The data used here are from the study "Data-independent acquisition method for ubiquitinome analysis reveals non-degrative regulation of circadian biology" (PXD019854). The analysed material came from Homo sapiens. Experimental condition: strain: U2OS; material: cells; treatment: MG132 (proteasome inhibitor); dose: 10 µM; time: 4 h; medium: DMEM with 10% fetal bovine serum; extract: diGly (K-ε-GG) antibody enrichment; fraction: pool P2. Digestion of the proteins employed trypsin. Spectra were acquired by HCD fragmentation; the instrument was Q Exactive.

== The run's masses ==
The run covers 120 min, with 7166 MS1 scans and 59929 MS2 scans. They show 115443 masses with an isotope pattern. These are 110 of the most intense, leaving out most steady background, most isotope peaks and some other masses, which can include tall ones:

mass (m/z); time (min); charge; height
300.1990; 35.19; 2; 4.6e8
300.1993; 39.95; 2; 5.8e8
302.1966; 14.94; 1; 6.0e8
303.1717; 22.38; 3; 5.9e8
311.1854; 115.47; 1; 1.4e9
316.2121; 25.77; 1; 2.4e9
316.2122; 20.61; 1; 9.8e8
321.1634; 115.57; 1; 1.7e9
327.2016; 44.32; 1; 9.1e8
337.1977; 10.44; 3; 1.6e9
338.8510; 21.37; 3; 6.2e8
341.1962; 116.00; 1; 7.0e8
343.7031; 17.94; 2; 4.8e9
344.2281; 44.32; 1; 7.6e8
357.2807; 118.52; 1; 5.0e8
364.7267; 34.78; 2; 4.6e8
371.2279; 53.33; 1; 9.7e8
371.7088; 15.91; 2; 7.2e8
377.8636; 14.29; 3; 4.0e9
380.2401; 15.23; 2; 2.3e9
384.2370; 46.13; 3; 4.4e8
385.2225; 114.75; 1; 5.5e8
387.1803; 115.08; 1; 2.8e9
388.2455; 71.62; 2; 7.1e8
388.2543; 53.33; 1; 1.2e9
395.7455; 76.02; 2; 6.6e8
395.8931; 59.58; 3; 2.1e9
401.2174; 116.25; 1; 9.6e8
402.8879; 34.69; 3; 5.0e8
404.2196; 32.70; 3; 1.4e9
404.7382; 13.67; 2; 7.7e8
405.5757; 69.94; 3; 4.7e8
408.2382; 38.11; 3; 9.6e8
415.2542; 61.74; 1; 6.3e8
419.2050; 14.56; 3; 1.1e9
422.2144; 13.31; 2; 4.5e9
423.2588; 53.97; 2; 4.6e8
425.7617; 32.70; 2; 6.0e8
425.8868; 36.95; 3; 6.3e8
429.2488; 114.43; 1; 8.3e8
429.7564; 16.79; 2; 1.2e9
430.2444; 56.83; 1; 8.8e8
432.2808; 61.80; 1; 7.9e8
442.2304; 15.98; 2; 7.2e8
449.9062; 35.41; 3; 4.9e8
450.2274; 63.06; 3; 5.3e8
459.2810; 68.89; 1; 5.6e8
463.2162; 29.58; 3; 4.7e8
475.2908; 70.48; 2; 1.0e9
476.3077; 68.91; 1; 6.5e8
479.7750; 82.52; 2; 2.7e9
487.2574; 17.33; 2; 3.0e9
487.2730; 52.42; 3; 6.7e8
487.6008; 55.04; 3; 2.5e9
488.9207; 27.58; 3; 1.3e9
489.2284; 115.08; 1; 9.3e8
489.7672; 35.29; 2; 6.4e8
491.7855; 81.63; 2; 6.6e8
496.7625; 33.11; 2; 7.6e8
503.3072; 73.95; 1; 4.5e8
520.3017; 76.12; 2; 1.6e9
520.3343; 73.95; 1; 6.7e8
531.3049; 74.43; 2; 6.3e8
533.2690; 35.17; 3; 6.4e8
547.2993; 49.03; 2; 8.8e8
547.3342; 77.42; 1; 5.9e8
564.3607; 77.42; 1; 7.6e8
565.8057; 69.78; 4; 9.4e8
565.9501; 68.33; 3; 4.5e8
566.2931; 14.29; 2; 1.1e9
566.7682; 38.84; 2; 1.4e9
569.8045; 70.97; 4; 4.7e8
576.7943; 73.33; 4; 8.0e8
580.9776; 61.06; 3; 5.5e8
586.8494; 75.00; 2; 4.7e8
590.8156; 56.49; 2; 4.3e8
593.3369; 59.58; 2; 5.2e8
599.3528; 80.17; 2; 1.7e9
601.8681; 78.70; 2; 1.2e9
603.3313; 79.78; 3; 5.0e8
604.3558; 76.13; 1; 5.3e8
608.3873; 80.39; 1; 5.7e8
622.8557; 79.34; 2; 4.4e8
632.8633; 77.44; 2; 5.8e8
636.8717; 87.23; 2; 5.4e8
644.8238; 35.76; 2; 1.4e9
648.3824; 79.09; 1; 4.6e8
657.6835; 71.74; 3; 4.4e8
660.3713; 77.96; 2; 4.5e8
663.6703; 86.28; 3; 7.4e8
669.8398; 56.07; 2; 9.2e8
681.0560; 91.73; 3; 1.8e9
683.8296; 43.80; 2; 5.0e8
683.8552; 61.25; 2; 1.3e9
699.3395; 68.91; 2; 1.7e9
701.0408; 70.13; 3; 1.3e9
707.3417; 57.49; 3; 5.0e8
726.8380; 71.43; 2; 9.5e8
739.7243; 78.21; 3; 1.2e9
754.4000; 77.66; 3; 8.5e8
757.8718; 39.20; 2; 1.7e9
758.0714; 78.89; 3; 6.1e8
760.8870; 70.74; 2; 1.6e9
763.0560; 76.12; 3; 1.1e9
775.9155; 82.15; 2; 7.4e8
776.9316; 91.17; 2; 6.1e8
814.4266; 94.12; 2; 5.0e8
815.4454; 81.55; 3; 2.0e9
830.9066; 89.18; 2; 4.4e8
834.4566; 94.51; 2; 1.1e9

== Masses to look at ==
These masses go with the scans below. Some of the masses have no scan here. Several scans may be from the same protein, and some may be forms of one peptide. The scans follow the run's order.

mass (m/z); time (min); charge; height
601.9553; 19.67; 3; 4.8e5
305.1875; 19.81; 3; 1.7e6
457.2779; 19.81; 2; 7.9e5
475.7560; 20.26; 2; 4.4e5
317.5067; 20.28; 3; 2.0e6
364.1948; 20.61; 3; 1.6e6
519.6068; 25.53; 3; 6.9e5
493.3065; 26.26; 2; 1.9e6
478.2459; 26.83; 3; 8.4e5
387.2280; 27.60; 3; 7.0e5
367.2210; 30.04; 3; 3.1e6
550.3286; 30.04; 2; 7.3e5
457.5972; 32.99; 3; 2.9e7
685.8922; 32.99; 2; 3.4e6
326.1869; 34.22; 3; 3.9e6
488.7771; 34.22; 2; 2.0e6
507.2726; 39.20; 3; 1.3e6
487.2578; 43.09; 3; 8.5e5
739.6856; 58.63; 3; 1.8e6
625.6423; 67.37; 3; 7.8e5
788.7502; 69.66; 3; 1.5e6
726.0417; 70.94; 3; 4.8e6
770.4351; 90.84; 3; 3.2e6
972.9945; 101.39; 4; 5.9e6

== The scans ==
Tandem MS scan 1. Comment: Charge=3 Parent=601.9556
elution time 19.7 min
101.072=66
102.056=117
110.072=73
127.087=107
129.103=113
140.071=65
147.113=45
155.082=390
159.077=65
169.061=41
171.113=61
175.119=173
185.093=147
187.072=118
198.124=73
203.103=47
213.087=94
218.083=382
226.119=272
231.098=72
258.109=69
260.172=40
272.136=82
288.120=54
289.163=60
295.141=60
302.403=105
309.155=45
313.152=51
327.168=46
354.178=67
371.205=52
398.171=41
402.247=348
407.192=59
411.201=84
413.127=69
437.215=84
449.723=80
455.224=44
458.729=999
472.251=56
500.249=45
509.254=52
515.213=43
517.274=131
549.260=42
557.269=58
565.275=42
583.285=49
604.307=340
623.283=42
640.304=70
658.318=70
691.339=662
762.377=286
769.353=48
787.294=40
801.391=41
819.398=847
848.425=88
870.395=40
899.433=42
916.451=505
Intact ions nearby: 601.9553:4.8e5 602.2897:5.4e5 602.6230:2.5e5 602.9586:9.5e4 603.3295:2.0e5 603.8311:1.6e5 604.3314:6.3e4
Ion assignments: 101.072 immonium Q | 102.056 a1 | 127.087 internal PG-CO | 155.082 internal PG | 159.077 internal AS | 169.061 internal GE-H2O | 175.119 y1 | 187.072 internal GE | 203.103 a2 | 213.087 b2-H2O | 226.119 internal PGA | 231.098 b2 | 272.136 y2-NH3 | 288.120 internal GET | 289.163 y2 | 313.152 internal PGAS | 327.168 internal TPGA | 371.205 internal K(+114.04)Q | 402.247 y3 | 449.723 y9-H2O++ | 455.224 b3-H2O | 458.729 y9++ | 472.251 internal TK(+114.04)Q | 500.249 y4-NH3 | 509.254 y10++ | 515.213 internal PGASSD | 517.274 y4 | 557.269 b10++ | 583.285 b4-H2O | 604.307 y5 | 640.304 b5-H2O | 658.318 b5 | 691.339 y6 | 762.377 y7 | 769.353 b6-H2O | 801.391 y8-H2O | 819.398 y8 | 870.395 b7-H2O | 899.433 y9-NH3 | 916.451 y9
Leading candidate: ETK(+114.04)QGETPGASSDLNR [99%]
Protein: Laminin subunit alpha-1 (LAMA1, P25391)

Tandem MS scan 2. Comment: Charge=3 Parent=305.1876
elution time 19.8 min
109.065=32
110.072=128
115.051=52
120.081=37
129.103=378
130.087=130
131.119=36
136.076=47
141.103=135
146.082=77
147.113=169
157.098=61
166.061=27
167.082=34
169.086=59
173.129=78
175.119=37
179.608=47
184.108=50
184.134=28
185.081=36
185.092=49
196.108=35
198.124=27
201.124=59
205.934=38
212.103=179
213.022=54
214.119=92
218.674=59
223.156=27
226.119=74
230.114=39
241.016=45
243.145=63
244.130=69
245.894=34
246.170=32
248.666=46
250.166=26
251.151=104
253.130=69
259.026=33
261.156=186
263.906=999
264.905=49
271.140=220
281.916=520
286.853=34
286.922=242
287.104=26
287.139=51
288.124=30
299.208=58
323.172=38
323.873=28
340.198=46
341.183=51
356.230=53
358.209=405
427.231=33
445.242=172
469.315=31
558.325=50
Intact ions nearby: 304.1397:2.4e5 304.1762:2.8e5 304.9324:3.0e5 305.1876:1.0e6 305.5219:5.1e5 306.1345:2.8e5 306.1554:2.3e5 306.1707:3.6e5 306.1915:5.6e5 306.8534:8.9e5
Ion assignments: 129.103 y1-H2O | 130.087 y1-NH3 | 147.113 y1 | 179.608 y3++ | 214.119 y4-H2O++ | 243.145 y2-H2O | 244.130 y2-NH3 | 261.156 y2 | 340.198 y3-H2O | 341.183 y3-NH3 | 356.230 b2 | 358.209 y3 | 427.231 y4-H2O | 445.242 y4 | 469.315 b3 | 558.325 y5
Leading candidate: LK(+114.04)LSPNK [99%]
Protein: Centrosomal protein of 295 kDa (CEP295, Q9C0D2)

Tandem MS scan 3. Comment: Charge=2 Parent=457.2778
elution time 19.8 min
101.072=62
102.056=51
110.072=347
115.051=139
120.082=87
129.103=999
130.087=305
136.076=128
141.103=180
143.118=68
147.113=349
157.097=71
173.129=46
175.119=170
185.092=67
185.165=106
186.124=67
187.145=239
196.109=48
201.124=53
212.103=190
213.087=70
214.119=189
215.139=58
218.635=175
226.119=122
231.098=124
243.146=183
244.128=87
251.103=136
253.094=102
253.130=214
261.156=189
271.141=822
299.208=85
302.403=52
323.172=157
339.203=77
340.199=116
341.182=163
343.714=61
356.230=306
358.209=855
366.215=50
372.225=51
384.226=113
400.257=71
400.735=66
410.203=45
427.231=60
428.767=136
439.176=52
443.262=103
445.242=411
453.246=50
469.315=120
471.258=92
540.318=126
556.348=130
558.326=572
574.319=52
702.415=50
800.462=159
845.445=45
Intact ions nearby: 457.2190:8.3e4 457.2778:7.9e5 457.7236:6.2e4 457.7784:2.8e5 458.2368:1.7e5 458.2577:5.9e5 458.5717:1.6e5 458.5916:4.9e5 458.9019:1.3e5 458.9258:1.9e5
The same neutral mass as scan 2, at another charge and at about the same time. Recurring here: that scan's b2, b3, y1, y2, y3, y4 and y5.
Ion assignments: 129.103 y1-H2O | 130.087 y1-NH3 | 147.113 y1 | 157.097 internal SP-CO | 173.129 internal LS-CO | 185.092 internal SP | 201.124 internal LS | 212.103 internal PN | 214.119 y4-H2O++ | 243.146 y2-H2O | 244.128 y2-NH3 | 261.156 y2 | 339.203 b2-NH3 | 340.199 y3-H2O | 341.182 y3-NH3 | 356.230 b2 | 358.209 y3 | 384.226 b6++ | 400.735 y6++ | 427.231 y4-H2O | 443.262 internal K(+114.04)LS | 445.242 y4 | 469.315 b3 | 540.318 y5-H2O | 556.348 b4 | 558.326 y5 | 800.462 y6
Leading candidate: LK(+114.04)LSPNK [99%]
Protein: Centrosomal protein of 295 kDa (CEP295, Q9C0D2)

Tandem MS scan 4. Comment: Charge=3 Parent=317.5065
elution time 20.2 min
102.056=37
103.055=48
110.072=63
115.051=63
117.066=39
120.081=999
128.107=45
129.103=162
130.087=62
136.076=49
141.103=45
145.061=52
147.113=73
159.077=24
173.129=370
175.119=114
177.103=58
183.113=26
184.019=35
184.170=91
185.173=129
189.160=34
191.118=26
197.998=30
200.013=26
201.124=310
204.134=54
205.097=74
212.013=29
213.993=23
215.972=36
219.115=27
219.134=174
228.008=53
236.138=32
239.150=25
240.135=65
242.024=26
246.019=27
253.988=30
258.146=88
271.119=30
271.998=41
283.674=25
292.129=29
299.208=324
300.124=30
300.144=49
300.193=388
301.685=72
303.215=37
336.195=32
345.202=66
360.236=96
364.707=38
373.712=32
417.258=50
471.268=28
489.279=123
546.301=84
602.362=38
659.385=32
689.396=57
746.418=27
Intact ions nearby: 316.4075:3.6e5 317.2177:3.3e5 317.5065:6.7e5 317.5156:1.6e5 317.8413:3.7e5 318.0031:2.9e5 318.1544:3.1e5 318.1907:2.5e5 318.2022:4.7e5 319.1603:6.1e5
Ion assignments: 102.056 immonium E | 120.081 immonium F | 175.119 y1 | 177.103 a2 | 205.097 b2 | 240.135 internal GSL-H2O | 258.146 internal GSL | 292.129 b3 | 364.707 y5-H2O++ | 373.712 y5++ | 417.258 y2 | 546.301 y3 | 659.385 y4 | 746.418 y5
Leading candidate: FGSLEK(+114.04)R [95%]
Protein: Kinesin-like protein KIF14 (KIF14, Q15058)

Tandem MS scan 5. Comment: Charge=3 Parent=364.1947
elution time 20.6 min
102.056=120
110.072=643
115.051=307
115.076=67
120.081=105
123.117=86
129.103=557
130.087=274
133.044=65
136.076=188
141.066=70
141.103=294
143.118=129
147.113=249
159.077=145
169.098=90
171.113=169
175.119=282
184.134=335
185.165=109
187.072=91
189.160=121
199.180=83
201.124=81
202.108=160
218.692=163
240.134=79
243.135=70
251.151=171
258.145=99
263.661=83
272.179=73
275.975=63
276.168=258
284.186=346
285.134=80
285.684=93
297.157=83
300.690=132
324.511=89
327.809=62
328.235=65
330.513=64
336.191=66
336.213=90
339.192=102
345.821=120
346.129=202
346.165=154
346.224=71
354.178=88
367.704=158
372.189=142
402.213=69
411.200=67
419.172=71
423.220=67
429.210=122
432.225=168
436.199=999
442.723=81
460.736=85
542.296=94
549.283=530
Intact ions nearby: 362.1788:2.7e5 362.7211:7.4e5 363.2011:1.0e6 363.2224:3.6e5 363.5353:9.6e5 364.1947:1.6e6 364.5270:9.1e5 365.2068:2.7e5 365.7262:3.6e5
Ion assignments: 102.056 immonium E | 133.044 immonium C(cam) | 143.118 a2 | 171.113 b2 | 175.119 y1 | 276.168 y2 | 411.200 internal GEK(+114.04)-H2O | 419.172 y3-NH3 | 429.210 internal GEK(+114.04) | 436.199 y3 | 460.736 y6++ | 542.296 b4 | 549.283 y4
Leading candidate: LGEK(+114.04)IC(+57.02)TR [99%]
Protein: Autophagy-related protein 13 (ATG13, O75143)

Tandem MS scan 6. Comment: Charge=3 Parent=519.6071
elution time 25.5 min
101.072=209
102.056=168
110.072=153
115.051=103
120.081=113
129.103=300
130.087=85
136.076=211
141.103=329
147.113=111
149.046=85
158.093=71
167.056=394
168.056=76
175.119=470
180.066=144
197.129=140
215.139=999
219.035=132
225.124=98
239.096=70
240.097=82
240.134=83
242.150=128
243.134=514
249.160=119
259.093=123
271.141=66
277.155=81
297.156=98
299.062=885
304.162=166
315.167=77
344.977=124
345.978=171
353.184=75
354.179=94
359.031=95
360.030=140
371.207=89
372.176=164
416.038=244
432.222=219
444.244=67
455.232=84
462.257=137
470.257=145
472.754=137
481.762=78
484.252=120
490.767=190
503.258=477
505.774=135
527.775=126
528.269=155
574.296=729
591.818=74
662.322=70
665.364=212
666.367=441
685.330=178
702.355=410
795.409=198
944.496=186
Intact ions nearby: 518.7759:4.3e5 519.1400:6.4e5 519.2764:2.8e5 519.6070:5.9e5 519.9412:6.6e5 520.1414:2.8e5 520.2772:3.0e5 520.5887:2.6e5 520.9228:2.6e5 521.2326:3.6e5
Ion assignments: 101.072 immonium Q | 102.056 immonium E | 158.093 y1-NH3 | 175.119 y1 | 215.139 a2 | 225.124 b2-H2O | 242.150 internal LQ | 243.134 b2 | 259.093 internal EE | 271.141 internal QAA | 304.162 y2 | 371.207 internal QK(+114.04) | 372.176 b3 | 432.222 y3 | 472.754 y7++ | 503.258 y4 | 528.269 y8-NH3++ | 574.296 y5 | 685.330 y6-NH3 | 702.355 y6 | 944.496 y7
Leading candidate: LEELQK(+114.04)QAAQER [99%]
Protein: Centrosomal protein of 295 kDa (CEP295, Q9C0D2)

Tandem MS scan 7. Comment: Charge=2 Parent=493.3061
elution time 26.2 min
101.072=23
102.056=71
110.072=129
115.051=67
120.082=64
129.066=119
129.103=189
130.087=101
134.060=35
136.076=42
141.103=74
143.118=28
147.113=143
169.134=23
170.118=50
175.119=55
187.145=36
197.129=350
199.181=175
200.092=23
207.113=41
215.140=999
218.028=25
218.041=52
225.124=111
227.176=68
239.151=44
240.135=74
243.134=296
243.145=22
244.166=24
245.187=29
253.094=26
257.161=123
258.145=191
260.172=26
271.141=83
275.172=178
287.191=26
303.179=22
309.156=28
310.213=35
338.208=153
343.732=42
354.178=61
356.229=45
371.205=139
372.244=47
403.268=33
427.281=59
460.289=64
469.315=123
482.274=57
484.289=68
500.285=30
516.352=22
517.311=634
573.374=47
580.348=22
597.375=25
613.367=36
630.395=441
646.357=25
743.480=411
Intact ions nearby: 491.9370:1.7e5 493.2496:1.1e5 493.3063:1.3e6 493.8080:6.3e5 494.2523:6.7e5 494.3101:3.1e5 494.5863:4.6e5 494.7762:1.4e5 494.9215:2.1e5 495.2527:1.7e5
Ion assignments: 101.072 immonium Q | 102.056 a1 | 129.103 y1-H2O | 130.087 y1-NH3 | 147.113 y1 | 199.181 internal IL-CO | 215.140 a2 | 225.124 b2-H2O | 227.176 internal IL | 243.134 b2 | 257.161 y2-H2O | 258.145 y2-NH3 | 275.172 y2 | 338.208 b3-H2O | 356.229 b5++ | 371.205 internal K(+114.04)Q | 372.244 y5++ | 469.315 internal LLK(+114.04) | 484.289 internal LK(+114.04)Q | 500.285 y3-NH3 | 517.311 y3 | 597.375 internal LLK(+114.04)Q | 613.367 y4-NH3 | 630.395 y4 | 743.480 y5
Leading candidate: EILLK(+114.04)QK [80%]; alternatively ELILK(+114.04)QK [5%]
I/L variants: identical fragment masses.
Protein: Centrosomal protein of 295 kDa (CEP295, Q9C0D2) (or a close relative)

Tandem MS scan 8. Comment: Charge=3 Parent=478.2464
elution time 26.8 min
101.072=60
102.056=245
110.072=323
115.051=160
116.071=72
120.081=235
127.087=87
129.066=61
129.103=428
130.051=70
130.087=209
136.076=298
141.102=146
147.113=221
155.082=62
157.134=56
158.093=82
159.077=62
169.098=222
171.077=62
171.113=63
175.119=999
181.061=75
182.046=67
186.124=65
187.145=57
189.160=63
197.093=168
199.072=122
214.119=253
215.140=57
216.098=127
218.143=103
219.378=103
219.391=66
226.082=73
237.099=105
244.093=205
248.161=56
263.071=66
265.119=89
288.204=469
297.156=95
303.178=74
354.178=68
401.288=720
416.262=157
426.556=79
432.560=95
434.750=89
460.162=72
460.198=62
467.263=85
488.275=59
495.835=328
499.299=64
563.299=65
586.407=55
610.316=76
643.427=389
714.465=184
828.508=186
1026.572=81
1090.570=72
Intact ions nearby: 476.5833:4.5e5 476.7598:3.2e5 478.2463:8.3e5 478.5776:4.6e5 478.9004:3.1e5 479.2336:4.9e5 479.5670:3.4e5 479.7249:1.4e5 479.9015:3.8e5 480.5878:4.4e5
Ion assignments: 102.056 immonium E | 158.093 y1-NH3 | 175.119 y1 | 186.124 a2 | 197.093 b2-NH3 | 214.119 b2 | 288.204 y2 | 401.288 y3 | 488.275 y7++ | 610.316 y9++ | 643.427 y4 | 714.465 y5 | 828.508 y6 | 1026.572 y8-CH4SO | 1090.570 y8
Leading candidate: VNEDM(+15.99)NAK(+114.04)LIR [99%]
Protein: Kinesin-like protein KIF14 (KIF14, Q15058)

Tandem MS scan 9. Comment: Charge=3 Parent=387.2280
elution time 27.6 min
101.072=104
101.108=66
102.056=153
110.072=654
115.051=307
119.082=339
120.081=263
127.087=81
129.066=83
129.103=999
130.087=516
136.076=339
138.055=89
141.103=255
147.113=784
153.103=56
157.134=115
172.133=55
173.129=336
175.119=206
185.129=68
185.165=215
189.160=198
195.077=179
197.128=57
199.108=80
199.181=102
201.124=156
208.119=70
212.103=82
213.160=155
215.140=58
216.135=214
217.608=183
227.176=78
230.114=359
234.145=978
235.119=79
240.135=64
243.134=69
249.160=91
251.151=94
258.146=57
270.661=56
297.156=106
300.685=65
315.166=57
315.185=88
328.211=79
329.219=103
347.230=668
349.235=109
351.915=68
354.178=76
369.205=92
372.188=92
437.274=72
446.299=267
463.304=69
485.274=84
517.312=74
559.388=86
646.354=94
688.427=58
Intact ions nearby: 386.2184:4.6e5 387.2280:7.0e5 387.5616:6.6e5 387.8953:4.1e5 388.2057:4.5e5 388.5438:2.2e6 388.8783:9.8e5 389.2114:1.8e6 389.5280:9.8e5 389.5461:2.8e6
Ion assignments: 101.072 immonium Q | 101.108 immonium K | 102.056 immonium E | 129.103 y1-H2O | 130.087 y1-NH3 | 147.113 y1 | 212.103 b2-H2O | 215.140 y4-NH3++ | 216.135 y2-H2O | 230.114 b2 | 234.145 y2 | 329.219 y3-H2O | 347.230 y3 | 446.299 y4 | 485.274 internal K(+114.04)EL | 559.388 y5 | 688.427 y6
Leading candidate: TQK(+114.04)ELVLSK [99%]
Protein: Centrosomal protein of 295 kDa (CEP295, Q9C0D2)

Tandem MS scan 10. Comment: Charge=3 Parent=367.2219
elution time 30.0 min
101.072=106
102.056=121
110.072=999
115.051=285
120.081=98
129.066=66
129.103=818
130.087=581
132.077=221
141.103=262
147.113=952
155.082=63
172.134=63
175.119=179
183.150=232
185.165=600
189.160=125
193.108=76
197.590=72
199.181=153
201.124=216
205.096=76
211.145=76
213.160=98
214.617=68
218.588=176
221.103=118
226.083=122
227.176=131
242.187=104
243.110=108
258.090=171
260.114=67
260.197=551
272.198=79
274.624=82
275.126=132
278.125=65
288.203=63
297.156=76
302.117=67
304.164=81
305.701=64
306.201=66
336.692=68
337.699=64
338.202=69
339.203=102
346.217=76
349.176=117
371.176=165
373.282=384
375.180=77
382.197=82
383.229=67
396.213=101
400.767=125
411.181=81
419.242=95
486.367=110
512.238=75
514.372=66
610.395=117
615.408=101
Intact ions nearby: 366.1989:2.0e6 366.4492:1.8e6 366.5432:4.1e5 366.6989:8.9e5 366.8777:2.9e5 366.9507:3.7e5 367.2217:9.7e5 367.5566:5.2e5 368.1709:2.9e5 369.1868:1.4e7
Ion assignments: 101.072 immonium Q | 102.056 immonium E | 129.103 y1-H2O | 130.087 y1-NH3 | 147.113 y1 | 226.083 b2-NH3 | 242.187 y2-H2O | 243.110 b2 | 260.197 y2 | 373.282 y3 | 486.367 y4 | 615.408 y5
Leading candidate: NQK(+114.04)EILLK [99%]
Protein: Centrosomal protein of 295 kDa (CEP295, Q9C0D2)

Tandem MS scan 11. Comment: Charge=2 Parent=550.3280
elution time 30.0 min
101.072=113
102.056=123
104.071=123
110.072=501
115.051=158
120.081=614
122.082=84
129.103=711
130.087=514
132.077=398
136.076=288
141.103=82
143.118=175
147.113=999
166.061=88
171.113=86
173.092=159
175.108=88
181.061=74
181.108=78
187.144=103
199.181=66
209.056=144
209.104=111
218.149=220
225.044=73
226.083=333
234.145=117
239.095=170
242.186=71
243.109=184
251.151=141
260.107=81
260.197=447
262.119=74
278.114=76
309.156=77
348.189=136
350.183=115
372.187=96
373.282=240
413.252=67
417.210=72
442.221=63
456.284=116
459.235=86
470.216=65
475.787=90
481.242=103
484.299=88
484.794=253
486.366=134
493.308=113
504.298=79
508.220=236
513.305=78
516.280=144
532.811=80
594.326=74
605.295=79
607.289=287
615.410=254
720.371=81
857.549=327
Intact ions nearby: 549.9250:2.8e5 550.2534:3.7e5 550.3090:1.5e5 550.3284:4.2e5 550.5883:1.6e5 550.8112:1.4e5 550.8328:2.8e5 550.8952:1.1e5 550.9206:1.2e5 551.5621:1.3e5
Same neutral mass as scan 10, in a different charge state and at about the same time. The peaks in common include scan 10's b2, y1, y2, y3, y4 and y5.
Ion assignments: 101.072 immonium Q | 102.056 immonium E | 129.103 y1-H2O | 130.087 y1-NH3 | 147.113 y1 | 226.083 b2-NH3 | 242.186 y2-H2O | 243.109 b2 | 260.197 y2 | 373.282 y3 | 484.299 y7-H2O++ | 484.794 y7-NH3++ | 486.366 y4 | 493.308 y7++ | 615.410 y5 | 857.549 y6
Leading candidate: NQK(+114.04)EILLK [99%]
Protein: Centrosomal protein of 295 kDa (CEP295, Q9C0D2)

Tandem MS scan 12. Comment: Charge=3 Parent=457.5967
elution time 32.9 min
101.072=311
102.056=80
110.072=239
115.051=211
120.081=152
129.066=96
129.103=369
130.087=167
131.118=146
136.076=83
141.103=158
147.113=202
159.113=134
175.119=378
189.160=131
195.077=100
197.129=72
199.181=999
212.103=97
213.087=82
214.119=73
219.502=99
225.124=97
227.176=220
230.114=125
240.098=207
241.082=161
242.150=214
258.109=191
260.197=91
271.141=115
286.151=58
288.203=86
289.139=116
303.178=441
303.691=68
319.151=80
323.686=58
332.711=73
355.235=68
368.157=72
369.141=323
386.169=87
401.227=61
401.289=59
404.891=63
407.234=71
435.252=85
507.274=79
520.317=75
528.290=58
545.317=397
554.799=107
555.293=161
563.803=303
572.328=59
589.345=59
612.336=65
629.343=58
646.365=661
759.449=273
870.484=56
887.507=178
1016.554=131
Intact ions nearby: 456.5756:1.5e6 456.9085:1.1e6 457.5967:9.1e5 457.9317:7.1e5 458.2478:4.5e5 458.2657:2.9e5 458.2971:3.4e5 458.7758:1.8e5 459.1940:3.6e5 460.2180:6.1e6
Ion assignments: 101.072 immonium Q | 102.056 immonium E | 175.119 y1 | 199.181 a2 | 227.176 b2 | 230.114 internal QE-CO | 240.098 internal QE-H2O | 242.150 internal LQ | 258.109 internal QE | 286.151 y2-NH3 | 303.178 y2 | 323.686 y4++ | 355.235 b3 | 368.157 internal QEQ-H2O | 386.169 internal QEQ | 435.252 y6-H2O++ | 528.290 y3-NH3 | 545.317 y3 | 563.803 y8-H2O++ | 612.336 b5 | 646.365 y4 | 759.449 y5 | 870.484 y6-NH3 | 887.507 y6 | 1016.554 y7
Leading candidate: LLQEQLTK(+114.04)QR [99%]
Protein: Centrosomal protein of 295 kDa (CEP295, Q9C0D2)

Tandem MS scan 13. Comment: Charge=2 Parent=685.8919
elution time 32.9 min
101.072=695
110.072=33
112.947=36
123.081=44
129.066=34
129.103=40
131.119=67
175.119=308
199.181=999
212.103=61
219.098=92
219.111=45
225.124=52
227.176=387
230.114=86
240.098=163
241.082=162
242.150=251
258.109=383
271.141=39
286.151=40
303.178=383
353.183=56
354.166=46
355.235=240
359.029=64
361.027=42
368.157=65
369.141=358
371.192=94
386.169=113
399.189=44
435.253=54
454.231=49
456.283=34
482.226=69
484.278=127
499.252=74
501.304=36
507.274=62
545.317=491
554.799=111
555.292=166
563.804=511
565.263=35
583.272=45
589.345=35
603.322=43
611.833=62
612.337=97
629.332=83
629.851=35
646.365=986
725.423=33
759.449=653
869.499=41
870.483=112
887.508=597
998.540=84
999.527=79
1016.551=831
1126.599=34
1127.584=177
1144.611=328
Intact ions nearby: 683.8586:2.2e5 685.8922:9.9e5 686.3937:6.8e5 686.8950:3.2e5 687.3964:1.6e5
The same neutral mass as scan 12, at another charge and at about the same time. Recurring here: scan 12's b5, y1, y2, y3, y4, y5, y6 and y7.
Ion assignments: 101.072 immonium Q | 175.119 y1 | 199.181 a2 | 227.176 b2 | 230.114 internal QE-CO | 240.098 internal QE-H2O | 242.150 internal LQ | 258.109 internal QE | 286.151 y2-NH3 | 303.178 y2 | 353.183 internal LQE-H2O | 355.235 b3 | 368.157 internal QEQ-H2O | 371.192 internal LQE | 386.169 internal QEQ | 435.253 y6-H2O++ | 456.283 a4 | 484.278 b4 | 499.252 internal LQEQ | 545.317 y3 | 563.804 y8-H2O++ | 612.337 b5 | 629.332 y4-NH3 | 646.365 y4 | 725.423 b6 | 759.449 y5 | 869.499 y6-H2O | 870.483 y6-NH3 | 887.508 y6 | 998.540 y7-H2O | 999.527 y7-NH3 | 1016.551 y7 | 1126.599 y8-H2O | 1127.584 y8-NH3 | 1144.611 y8
Leading candidate: LLQEQLTK(+114.04)QR [99%]
Protein: Centrosomal protein of 295 kDa (CEP295, Q9C0D2)

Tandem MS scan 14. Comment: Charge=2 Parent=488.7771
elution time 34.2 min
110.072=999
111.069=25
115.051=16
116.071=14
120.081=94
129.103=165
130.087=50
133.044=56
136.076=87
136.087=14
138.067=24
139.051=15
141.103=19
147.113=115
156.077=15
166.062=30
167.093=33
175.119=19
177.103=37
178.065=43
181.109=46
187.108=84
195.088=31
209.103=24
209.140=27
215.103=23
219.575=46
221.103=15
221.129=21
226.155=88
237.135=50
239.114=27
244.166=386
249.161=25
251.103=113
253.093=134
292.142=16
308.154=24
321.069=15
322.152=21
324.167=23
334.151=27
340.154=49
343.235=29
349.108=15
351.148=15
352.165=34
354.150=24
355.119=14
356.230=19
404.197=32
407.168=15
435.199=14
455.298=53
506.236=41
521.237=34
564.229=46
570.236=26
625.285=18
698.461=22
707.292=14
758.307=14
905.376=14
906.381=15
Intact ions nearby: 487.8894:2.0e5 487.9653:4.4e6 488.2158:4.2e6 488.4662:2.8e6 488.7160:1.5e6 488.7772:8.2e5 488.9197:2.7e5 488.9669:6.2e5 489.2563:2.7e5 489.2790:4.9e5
Ion assignments: 129.103 y1-H2O | 130.087 y1-NH3 | 136.076 immonium Y | 147.113 y1 | 226.155 y2-H2O | 244.166 y2 | 251.103 a2 | 343.235 y3 | 455.298 internal K(+114.04)LV | 521.237 b3 | 698.461 y5
Leading candidate: DYK(+114.04)LVPK [99%]
Protein: Centrosomal protein of 295 kDa (CEP295, Q9C0D2)
Probably mixed in: HDVM(+15.99)AHVHTFGHC(+57.02)C(+57.02)PK [z=4] - 253.093 b2 | 352.165 b3 | 404.197 y3 | 564.229 y4 | 570.236 b5 | 707.292 b6 | 758.307 y6 | 905.376 y7

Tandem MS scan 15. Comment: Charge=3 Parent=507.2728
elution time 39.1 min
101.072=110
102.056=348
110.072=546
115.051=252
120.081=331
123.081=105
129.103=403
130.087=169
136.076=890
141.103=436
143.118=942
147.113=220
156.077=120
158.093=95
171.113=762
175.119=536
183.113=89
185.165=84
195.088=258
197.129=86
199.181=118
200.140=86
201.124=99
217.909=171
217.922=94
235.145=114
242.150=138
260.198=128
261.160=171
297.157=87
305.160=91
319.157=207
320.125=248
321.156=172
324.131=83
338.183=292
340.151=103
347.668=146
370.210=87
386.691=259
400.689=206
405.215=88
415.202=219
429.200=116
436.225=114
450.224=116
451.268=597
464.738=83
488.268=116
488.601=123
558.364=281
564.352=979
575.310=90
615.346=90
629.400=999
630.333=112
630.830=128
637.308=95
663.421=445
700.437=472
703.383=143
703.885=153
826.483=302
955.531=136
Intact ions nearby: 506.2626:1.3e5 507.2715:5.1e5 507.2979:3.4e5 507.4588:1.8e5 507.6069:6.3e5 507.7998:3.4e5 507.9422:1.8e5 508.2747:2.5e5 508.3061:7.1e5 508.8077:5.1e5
Ion assignments: 101.072 immonium Q | 102.056 immonium E | 110.072 immonium H | 136.076 immonium Y | 158.093 y1-NH3 | 175.119 y1 | 321.156 y2-NH3 | 324.131 internal GHE | 338.183 y2 | 347.668 b5++ | 429.200 b6++ | 451.268 y3 | 564.352 y4 | 575.310 y9++ | 630.333 y10-H2O++ | 630.830 y10-NH3++ | 663.421 y5 | 826.483 y6 | 955.531 y7
Leading candidate: K(+114.04)QGHEYVILYR [99%]
Protein: Autophagy-related protein 13 (ATG13, O75143)

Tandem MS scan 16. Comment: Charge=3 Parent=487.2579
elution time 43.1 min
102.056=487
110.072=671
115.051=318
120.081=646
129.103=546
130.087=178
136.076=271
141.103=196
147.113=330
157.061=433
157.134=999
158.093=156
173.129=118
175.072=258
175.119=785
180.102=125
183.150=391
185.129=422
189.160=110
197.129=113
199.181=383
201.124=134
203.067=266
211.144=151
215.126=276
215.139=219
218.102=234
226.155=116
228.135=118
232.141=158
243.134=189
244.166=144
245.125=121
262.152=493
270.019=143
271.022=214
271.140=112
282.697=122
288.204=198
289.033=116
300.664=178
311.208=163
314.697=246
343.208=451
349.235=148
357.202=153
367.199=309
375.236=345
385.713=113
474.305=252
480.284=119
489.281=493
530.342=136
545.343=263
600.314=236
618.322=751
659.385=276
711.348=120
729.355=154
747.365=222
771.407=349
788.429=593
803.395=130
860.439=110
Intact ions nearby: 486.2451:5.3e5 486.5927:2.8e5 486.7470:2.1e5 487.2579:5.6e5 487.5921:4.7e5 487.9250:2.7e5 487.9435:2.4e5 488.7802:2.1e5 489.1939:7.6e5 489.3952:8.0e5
Ion assignments: 102.056 immonium E | 158.093 y1-NH3 | 175.119 y1 | 183.150 a2 | 211.144 b2 | 245.125 y2-NH3 | 262.152 y2 | 300.664 b4++ | 357.202 b5++ | 375.236 y3 | 489.281 y4 | 600.314 b4 | 618.322 y5 | 729.355 y6-H2O | 747.365 y6 | 860.439 y7
Leading candidate: PLK(+114.04)M(+15.99)LEENLSR [99%]
Protein: Laminin subunit alpha-1 (LAMA1, P25391)

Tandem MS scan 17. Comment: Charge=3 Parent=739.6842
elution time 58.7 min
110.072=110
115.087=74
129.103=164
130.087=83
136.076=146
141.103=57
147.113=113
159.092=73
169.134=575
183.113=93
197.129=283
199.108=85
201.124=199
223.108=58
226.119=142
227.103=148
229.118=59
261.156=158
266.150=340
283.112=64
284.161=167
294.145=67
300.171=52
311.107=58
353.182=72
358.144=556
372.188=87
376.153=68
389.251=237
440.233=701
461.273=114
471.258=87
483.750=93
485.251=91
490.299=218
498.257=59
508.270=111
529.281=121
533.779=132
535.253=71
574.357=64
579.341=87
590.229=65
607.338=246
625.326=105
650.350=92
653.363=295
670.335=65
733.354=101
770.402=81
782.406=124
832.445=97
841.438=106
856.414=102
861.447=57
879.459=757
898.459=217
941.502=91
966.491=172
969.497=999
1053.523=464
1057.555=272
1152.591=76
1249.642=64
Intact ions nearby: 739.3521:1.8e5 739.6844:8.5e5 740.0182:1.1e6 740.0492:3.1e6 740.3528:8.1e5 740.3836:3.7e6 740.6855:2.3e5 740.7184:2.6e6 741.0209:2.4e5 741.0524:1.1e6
Ion assignments: 129.103 y1-H2O | 130.087 y1-NH3 | 136.076 immonium Y | 147.113 y1 | 201.124 a2 | 229.118 b2 | 261.156 y2 | 358.144 b3-H2O | 376.153 b3 | 461.273 y4 | 529.281 y9++ | 574.357 y5 | 650.350 y10++ | 832.445 y7 | 1057.555 y9
Leading candidate: EVM(+15.99)YSYEK(+114.04)PQEELSLNK [99%]
Protein: Centrosomal protein of 295 kDa (CEP295, Q9C0D2)

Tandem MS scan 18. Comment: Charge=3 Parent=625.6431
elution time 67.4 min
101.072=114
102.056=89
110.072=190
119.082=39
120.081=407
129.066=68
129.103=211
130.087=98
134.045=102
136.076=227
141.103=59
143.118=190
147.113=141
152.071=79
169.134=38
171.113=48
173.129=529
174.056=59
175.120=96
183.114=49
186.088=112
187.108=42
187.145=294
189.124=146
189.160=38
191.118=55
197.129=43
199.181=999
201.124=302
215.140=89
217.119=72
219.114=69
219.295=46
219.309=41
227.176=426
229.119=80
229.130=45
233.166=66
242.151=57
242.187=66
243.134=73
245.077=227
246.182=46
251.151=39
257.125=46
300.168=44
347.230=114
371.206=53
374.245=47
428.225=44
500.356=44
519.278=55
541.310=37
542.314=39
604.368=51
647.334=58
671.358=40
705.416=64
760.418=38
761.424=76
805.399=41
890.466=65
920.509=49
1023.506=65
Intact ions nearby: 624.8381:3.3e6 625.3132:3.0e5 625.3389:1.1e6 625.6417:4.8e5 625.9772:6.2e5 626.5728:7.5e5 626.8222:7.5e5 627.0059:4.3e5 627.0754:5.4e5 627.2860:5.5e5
Ion assignments: -
Leading candidate: unassigned

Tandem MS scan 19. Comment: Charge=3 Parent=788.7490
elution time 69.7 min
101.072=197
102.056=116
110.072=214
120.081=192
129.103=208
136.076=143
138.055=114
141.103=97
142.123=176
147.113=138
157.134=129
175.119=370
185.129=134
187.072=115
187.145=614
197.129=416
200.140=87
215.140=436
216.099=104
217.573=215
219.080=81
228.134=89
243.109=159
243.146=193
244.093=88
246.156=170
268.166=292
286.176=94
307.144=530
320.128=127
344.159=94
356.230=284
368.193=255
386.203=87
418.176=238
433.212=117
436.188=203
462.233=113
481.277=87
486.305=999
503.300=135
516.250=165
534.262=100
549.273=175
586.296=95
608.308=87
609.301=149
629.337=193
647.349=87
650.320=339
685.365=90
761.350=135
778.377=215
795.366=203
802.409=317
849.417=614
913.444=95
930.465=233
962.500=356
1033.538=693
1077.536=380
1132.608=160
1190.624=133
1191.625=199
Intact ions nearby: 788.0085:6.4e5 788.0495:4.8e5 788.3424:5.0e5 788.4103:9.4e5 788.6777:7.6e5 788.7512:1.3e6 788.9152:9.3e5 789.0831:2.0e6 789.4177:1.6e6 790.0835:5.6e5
Ion assignments: 101.072 immonium Q | 102.056 immonium E | 129.103 y1-H2O | 147.113 y1 | 157.134 internal AI-CO | 185.129 internal AI | 187.145 a2 | 197.129 b2-H2O | 200.140 internal QV-CO | 215.140 b2 | 216.099 internal TN | 219.080 internal AM(+15.99) | 228.134 internal QV | 243.109 internal NQ | 268.166 b3-H2O | 286.176 b3 | 307.144 y2 | 320.128 internal TAM(+15.99) | 344.159 internal TNQ | 356.230 internal LK(+114.04) | 418.176 y3-H2O | 433.212 b4 | 436.188 y3 | 516.250 b5-H2O | 534.262 b5 | 549.273 y4 | 586.296 internal K(+114.04)TNQ | 608.308 b10-NH3++ | 629.337 b6-H2O | 647.349 b6 | 650.320 y5 | 761.350 y6-NH3 | 778.377 y6 | 849.417 y7 | 962.500 y8 | 1033.538 y9 | 1132.608 y10
Leading candidate: LTAM(+15.99)TLK(+114.04)TNQVAIAQTLEC(+57.02)K [99%]
Protein: Nocturnin (NOCT, Q9UK39)

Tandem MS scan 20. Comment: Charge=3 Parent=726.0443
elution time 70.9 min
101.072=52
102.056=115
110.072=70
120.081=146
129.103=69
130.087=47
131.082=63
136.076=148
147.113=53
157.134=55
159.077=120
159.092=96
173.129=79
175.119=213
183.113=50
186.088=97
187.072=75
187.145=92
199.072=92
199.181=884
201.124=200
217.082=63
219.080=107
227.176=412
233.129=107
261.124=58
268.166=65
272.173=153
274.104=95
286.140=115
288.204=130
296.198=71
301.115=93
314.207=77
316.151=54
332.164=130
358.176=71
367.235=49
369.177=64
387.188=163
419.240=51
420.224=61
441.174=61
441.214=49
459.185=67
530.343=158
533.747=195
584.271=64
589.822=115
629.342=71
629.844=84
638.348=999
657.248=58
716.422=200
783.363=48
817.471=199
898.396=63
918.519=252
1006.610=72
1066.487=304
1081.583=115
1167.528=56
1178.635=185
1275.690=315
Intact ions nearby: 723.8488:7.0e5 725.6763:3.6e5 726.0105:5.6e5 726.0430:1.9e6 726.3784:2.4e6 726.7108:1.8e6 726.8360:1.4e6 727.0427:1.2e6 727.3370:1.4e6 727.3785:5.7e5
Ion assignments: 101.072 immonium Q | 102.056 immonium E | 131.082 internal SA-CO | 136.076 immonium Y | 159.077 internal SA | 159.092 immonium W | 173.129 internal LS-CO | 175.119 y1 | 183.113 internal LS-H2O | 186.088 internal GQ | 187.072 internal AD | 199.072 internal SE-H2O | 199.181 a2 | 201.124 internal LS | 217.082 internal SE | 227.176 b2 | 233.129 internal PY-CO | 261.124 internal PY | 274.104 internal SAD | 288.204 y2 | 296.198 b3-H2O | 301.115 internal DGQ | 314.207 b3 | 358.176 internal PPY | 367.235 b4-H2O | 387.188 internal LSAD | 530.343 y3 | 589.822 y8++ | 629.342 y9-H2O++ | 629.844 y9-H2O++ M+1 | 638.348 y9++ | 716.422 y4 | 817.471 y5 | 918.519 y6 | 1081.583 y7 | 1178.635 y8 | 1275.690 y9
Leading candidate: LLSADGQSEPPYTTWK(+114.04)IR [90%]
Protein: Nocturnin (NOCT, Q9UK39)

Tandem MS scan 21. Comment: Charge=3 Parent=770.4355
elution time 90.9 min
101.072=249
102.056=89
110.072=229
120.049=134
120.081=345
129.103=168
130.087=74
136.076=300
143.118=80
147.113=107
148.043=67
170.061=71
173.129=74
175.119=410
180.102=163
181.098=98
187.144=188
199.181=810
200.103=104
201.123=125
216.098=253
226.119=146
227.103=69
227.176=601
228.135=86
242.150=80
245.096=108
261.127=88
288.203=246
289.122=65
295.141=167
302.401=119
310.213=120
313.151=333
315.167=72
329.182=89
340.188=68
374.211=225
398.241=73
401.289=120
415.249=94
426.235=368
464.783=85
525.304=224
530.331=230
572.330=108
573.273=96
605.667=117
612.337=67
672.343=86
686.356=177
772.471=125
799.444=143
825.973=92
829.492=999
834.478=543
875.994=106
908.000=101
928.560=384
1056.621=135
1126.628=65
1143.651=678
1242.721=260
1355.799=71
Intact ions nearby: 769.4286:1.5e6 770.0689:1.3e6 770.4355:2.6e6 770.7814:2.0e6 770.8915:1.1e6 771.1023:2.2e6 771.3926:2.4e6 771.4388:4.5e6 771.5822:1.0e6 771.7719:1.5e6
Ion assignments: -
Leading candidate: not identified

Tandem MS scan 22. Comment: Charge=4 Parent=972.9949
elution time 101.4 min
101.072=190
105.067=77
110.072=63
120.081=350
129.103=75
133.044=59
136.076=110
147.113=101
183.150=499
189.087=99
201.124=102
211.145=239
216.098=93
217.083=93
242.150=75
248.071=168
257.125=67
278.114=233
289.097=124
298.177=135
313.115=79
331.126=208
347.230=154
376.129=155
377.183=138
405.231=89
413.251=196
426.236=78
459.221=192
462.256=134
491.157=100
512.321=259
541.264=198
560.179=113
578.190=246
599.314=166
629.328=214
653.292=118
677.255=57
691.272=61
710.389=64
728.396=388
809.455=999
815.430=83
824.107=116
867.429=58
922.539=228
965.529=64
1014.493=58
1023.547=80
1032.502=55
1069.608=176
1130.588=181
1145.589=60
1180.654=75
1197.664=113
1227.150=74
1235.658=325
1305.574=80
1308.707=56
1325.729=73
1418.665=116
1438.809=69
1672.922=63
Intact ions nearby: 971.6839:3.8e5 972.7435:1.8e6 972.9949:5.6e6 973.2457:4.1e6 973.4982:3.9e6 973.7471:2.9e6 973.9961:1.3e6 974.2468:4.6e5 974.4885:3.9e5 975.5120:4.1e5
Ion assignments: 101.072 immonium Q | 110.072 immonium H | 120.081 immonium F | 129.103 y1-H2O | 133.044 immonium C(cam) | 147.113 y1 | 183.150 internal IP-CO | 189.087 a2 | 201.124 internal IS | 211.145 internal IP | 216.098 internal QS | 217.083 b2 | 242.150 internal LQ | 248.071 internal SC(+57.02) | 257.125 internal QQ | 289.097 internal C(+57.02)Q | 298.177 internal PIS | 313.115 internal QSD-H2O | 331.126 internal QSD | 347.230 y3 | 376.129 internal SC(+57.02)Q | 405.231 y7++ | 413.251 internal K(+114.04)GL | 426.236 internal PISQ | 459.221 b3 | 462.256 y4 | 491.157 internal C(+57.02)QSD | 512.321 internal K(+114.04)GLV | 541.264 internal PISQD | 599.314 y5 | 629.328 b5 | 653.292 b11++ | 710.389 b6-H2O | 728.396 b6 | 809.455 y7 | 815.430 b7 | 824.107 y22+++ | 922.539 y8 | 965.529 y17++ | 1069.608 y9 | 1130.588 y20++ | 1197.664 y10 | 1227.150 y22-NH3++ | 1235.658 y22++ | 1305.574 b11 | 1308.707 y11-NH3 | 1325.729 y11 | 1418.665 b12 | 1438.809 y12 | 1672.922 y14
Leading candidate: SEK(+114.04)GLVSC(+57.02)QSDIPISQDGSLSFLQQFLPLHDSLK at M+1 [99%]
Protein: Centrosomal protein of 295 kDa (CEP295, Q9C0D2)

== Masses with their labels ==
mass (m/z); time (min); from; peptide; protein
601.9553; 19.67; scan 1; ETK(+114.04)QGETPGASSDLNR; LAMA1
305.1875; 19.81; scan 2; LK(+114.04)LSPNK; CEP295
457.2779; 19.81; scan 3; LK(+114.04)LSPNK; CEP295
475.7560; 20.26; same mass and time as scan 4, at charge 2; FGSLEK(+114.04)R; KIF14
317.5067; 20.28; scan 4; FGSLEK(+114.04)R; KIF14
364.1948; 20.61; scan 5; LGEK(+114.04)IC(+57.02)TR; ATG13
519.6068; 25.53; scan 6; LEELQK(+114.04)QAAQER; CEP295
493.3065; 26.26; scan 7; EILLK(+114.04)QK (I or L uncertain); CEP295 (or a close relative)
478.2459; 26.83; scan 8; VNEDM(+15.99)NAK(+114.04)LIR; KIF14
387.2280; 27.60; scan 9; TQK(+114.04)ELVLSK; CEP295
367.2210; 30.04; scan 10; NQK(+114.04)EILLK; CEP295
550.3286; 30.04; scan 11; NQK(+114.04)EILLK; CEP295
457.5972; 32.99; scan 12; LLQEQLTK(+114.04)QR; CEP295
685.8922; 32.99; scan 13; LLQEQLTK(+114.04)QR; CEP295
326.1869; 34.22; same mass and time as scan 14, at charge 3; DYK(+114.04)LVPK; CEP295
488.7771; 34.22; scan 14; DYK(+114.04)LVPK; CEP295
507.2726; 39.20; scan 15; K(+114.04)QGHEYVILYR; ATG13
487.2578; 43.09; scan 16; PLK(+114.04)M(+15.99)LEENLSR; LAMA1
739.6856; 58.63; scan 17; EVM(+15.99)YSYEK(+114.04)PQEELSLNK; CEP295
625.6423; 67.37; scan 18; unknown; -
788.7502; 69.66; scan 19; LTAM(+15.99)TLK(+114.04)TNQVAIAQTLEC(+57.02)K; NOCT
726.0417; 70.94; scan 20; LLSADGQSEPPYTTWK(+114.04)IR; NOCT
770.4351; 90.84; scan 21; unknown; -
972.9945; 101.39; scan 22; SEK(+114.04)GLVSC(+57.02)QSDIPISQDGSLSFLQQFLPLHDSLK at M+1; CEP295

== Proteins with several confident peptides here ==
- Scans 1 and 16: 2 peptides of Laminin subunit alpha-1 (LAMA1, P25391). These scans cover residues 2087-2097 and 2413-2428 of its 3075 residues.
- Scans 2, 3, 6, 7, 9, 10, 11, 12, 13, 14, 17 and 22: 9 peptides of Centrosomal protein of 295 kDa (CEP295, Q9C0D2). These scans cover residues 134-143, 222-233, 651-657, 722-728, 1025-1068, 1476-1484 and 1612-1628 of its 2601 residues. 1 of the peptides could also come from a close relative.
- Scans 4 and 8: 2 peptides of Kinesin-like protein KIF14 (KIF14, Q15058). These scans cover residues 270-276 and 707-717 of its 1648 residues.
- Scans 5 and 15: 2 peptides of Autophagy-related protein 13 (ATG13, O75143). These scans cover residues 33-40 and 143-153 of its 517 residues.
- Scans 19 and 20: 2 peptides of Nocturnin (NOCT, Q9UK39). These scans cover residues 255-274 and 350-367 of its 431 residues.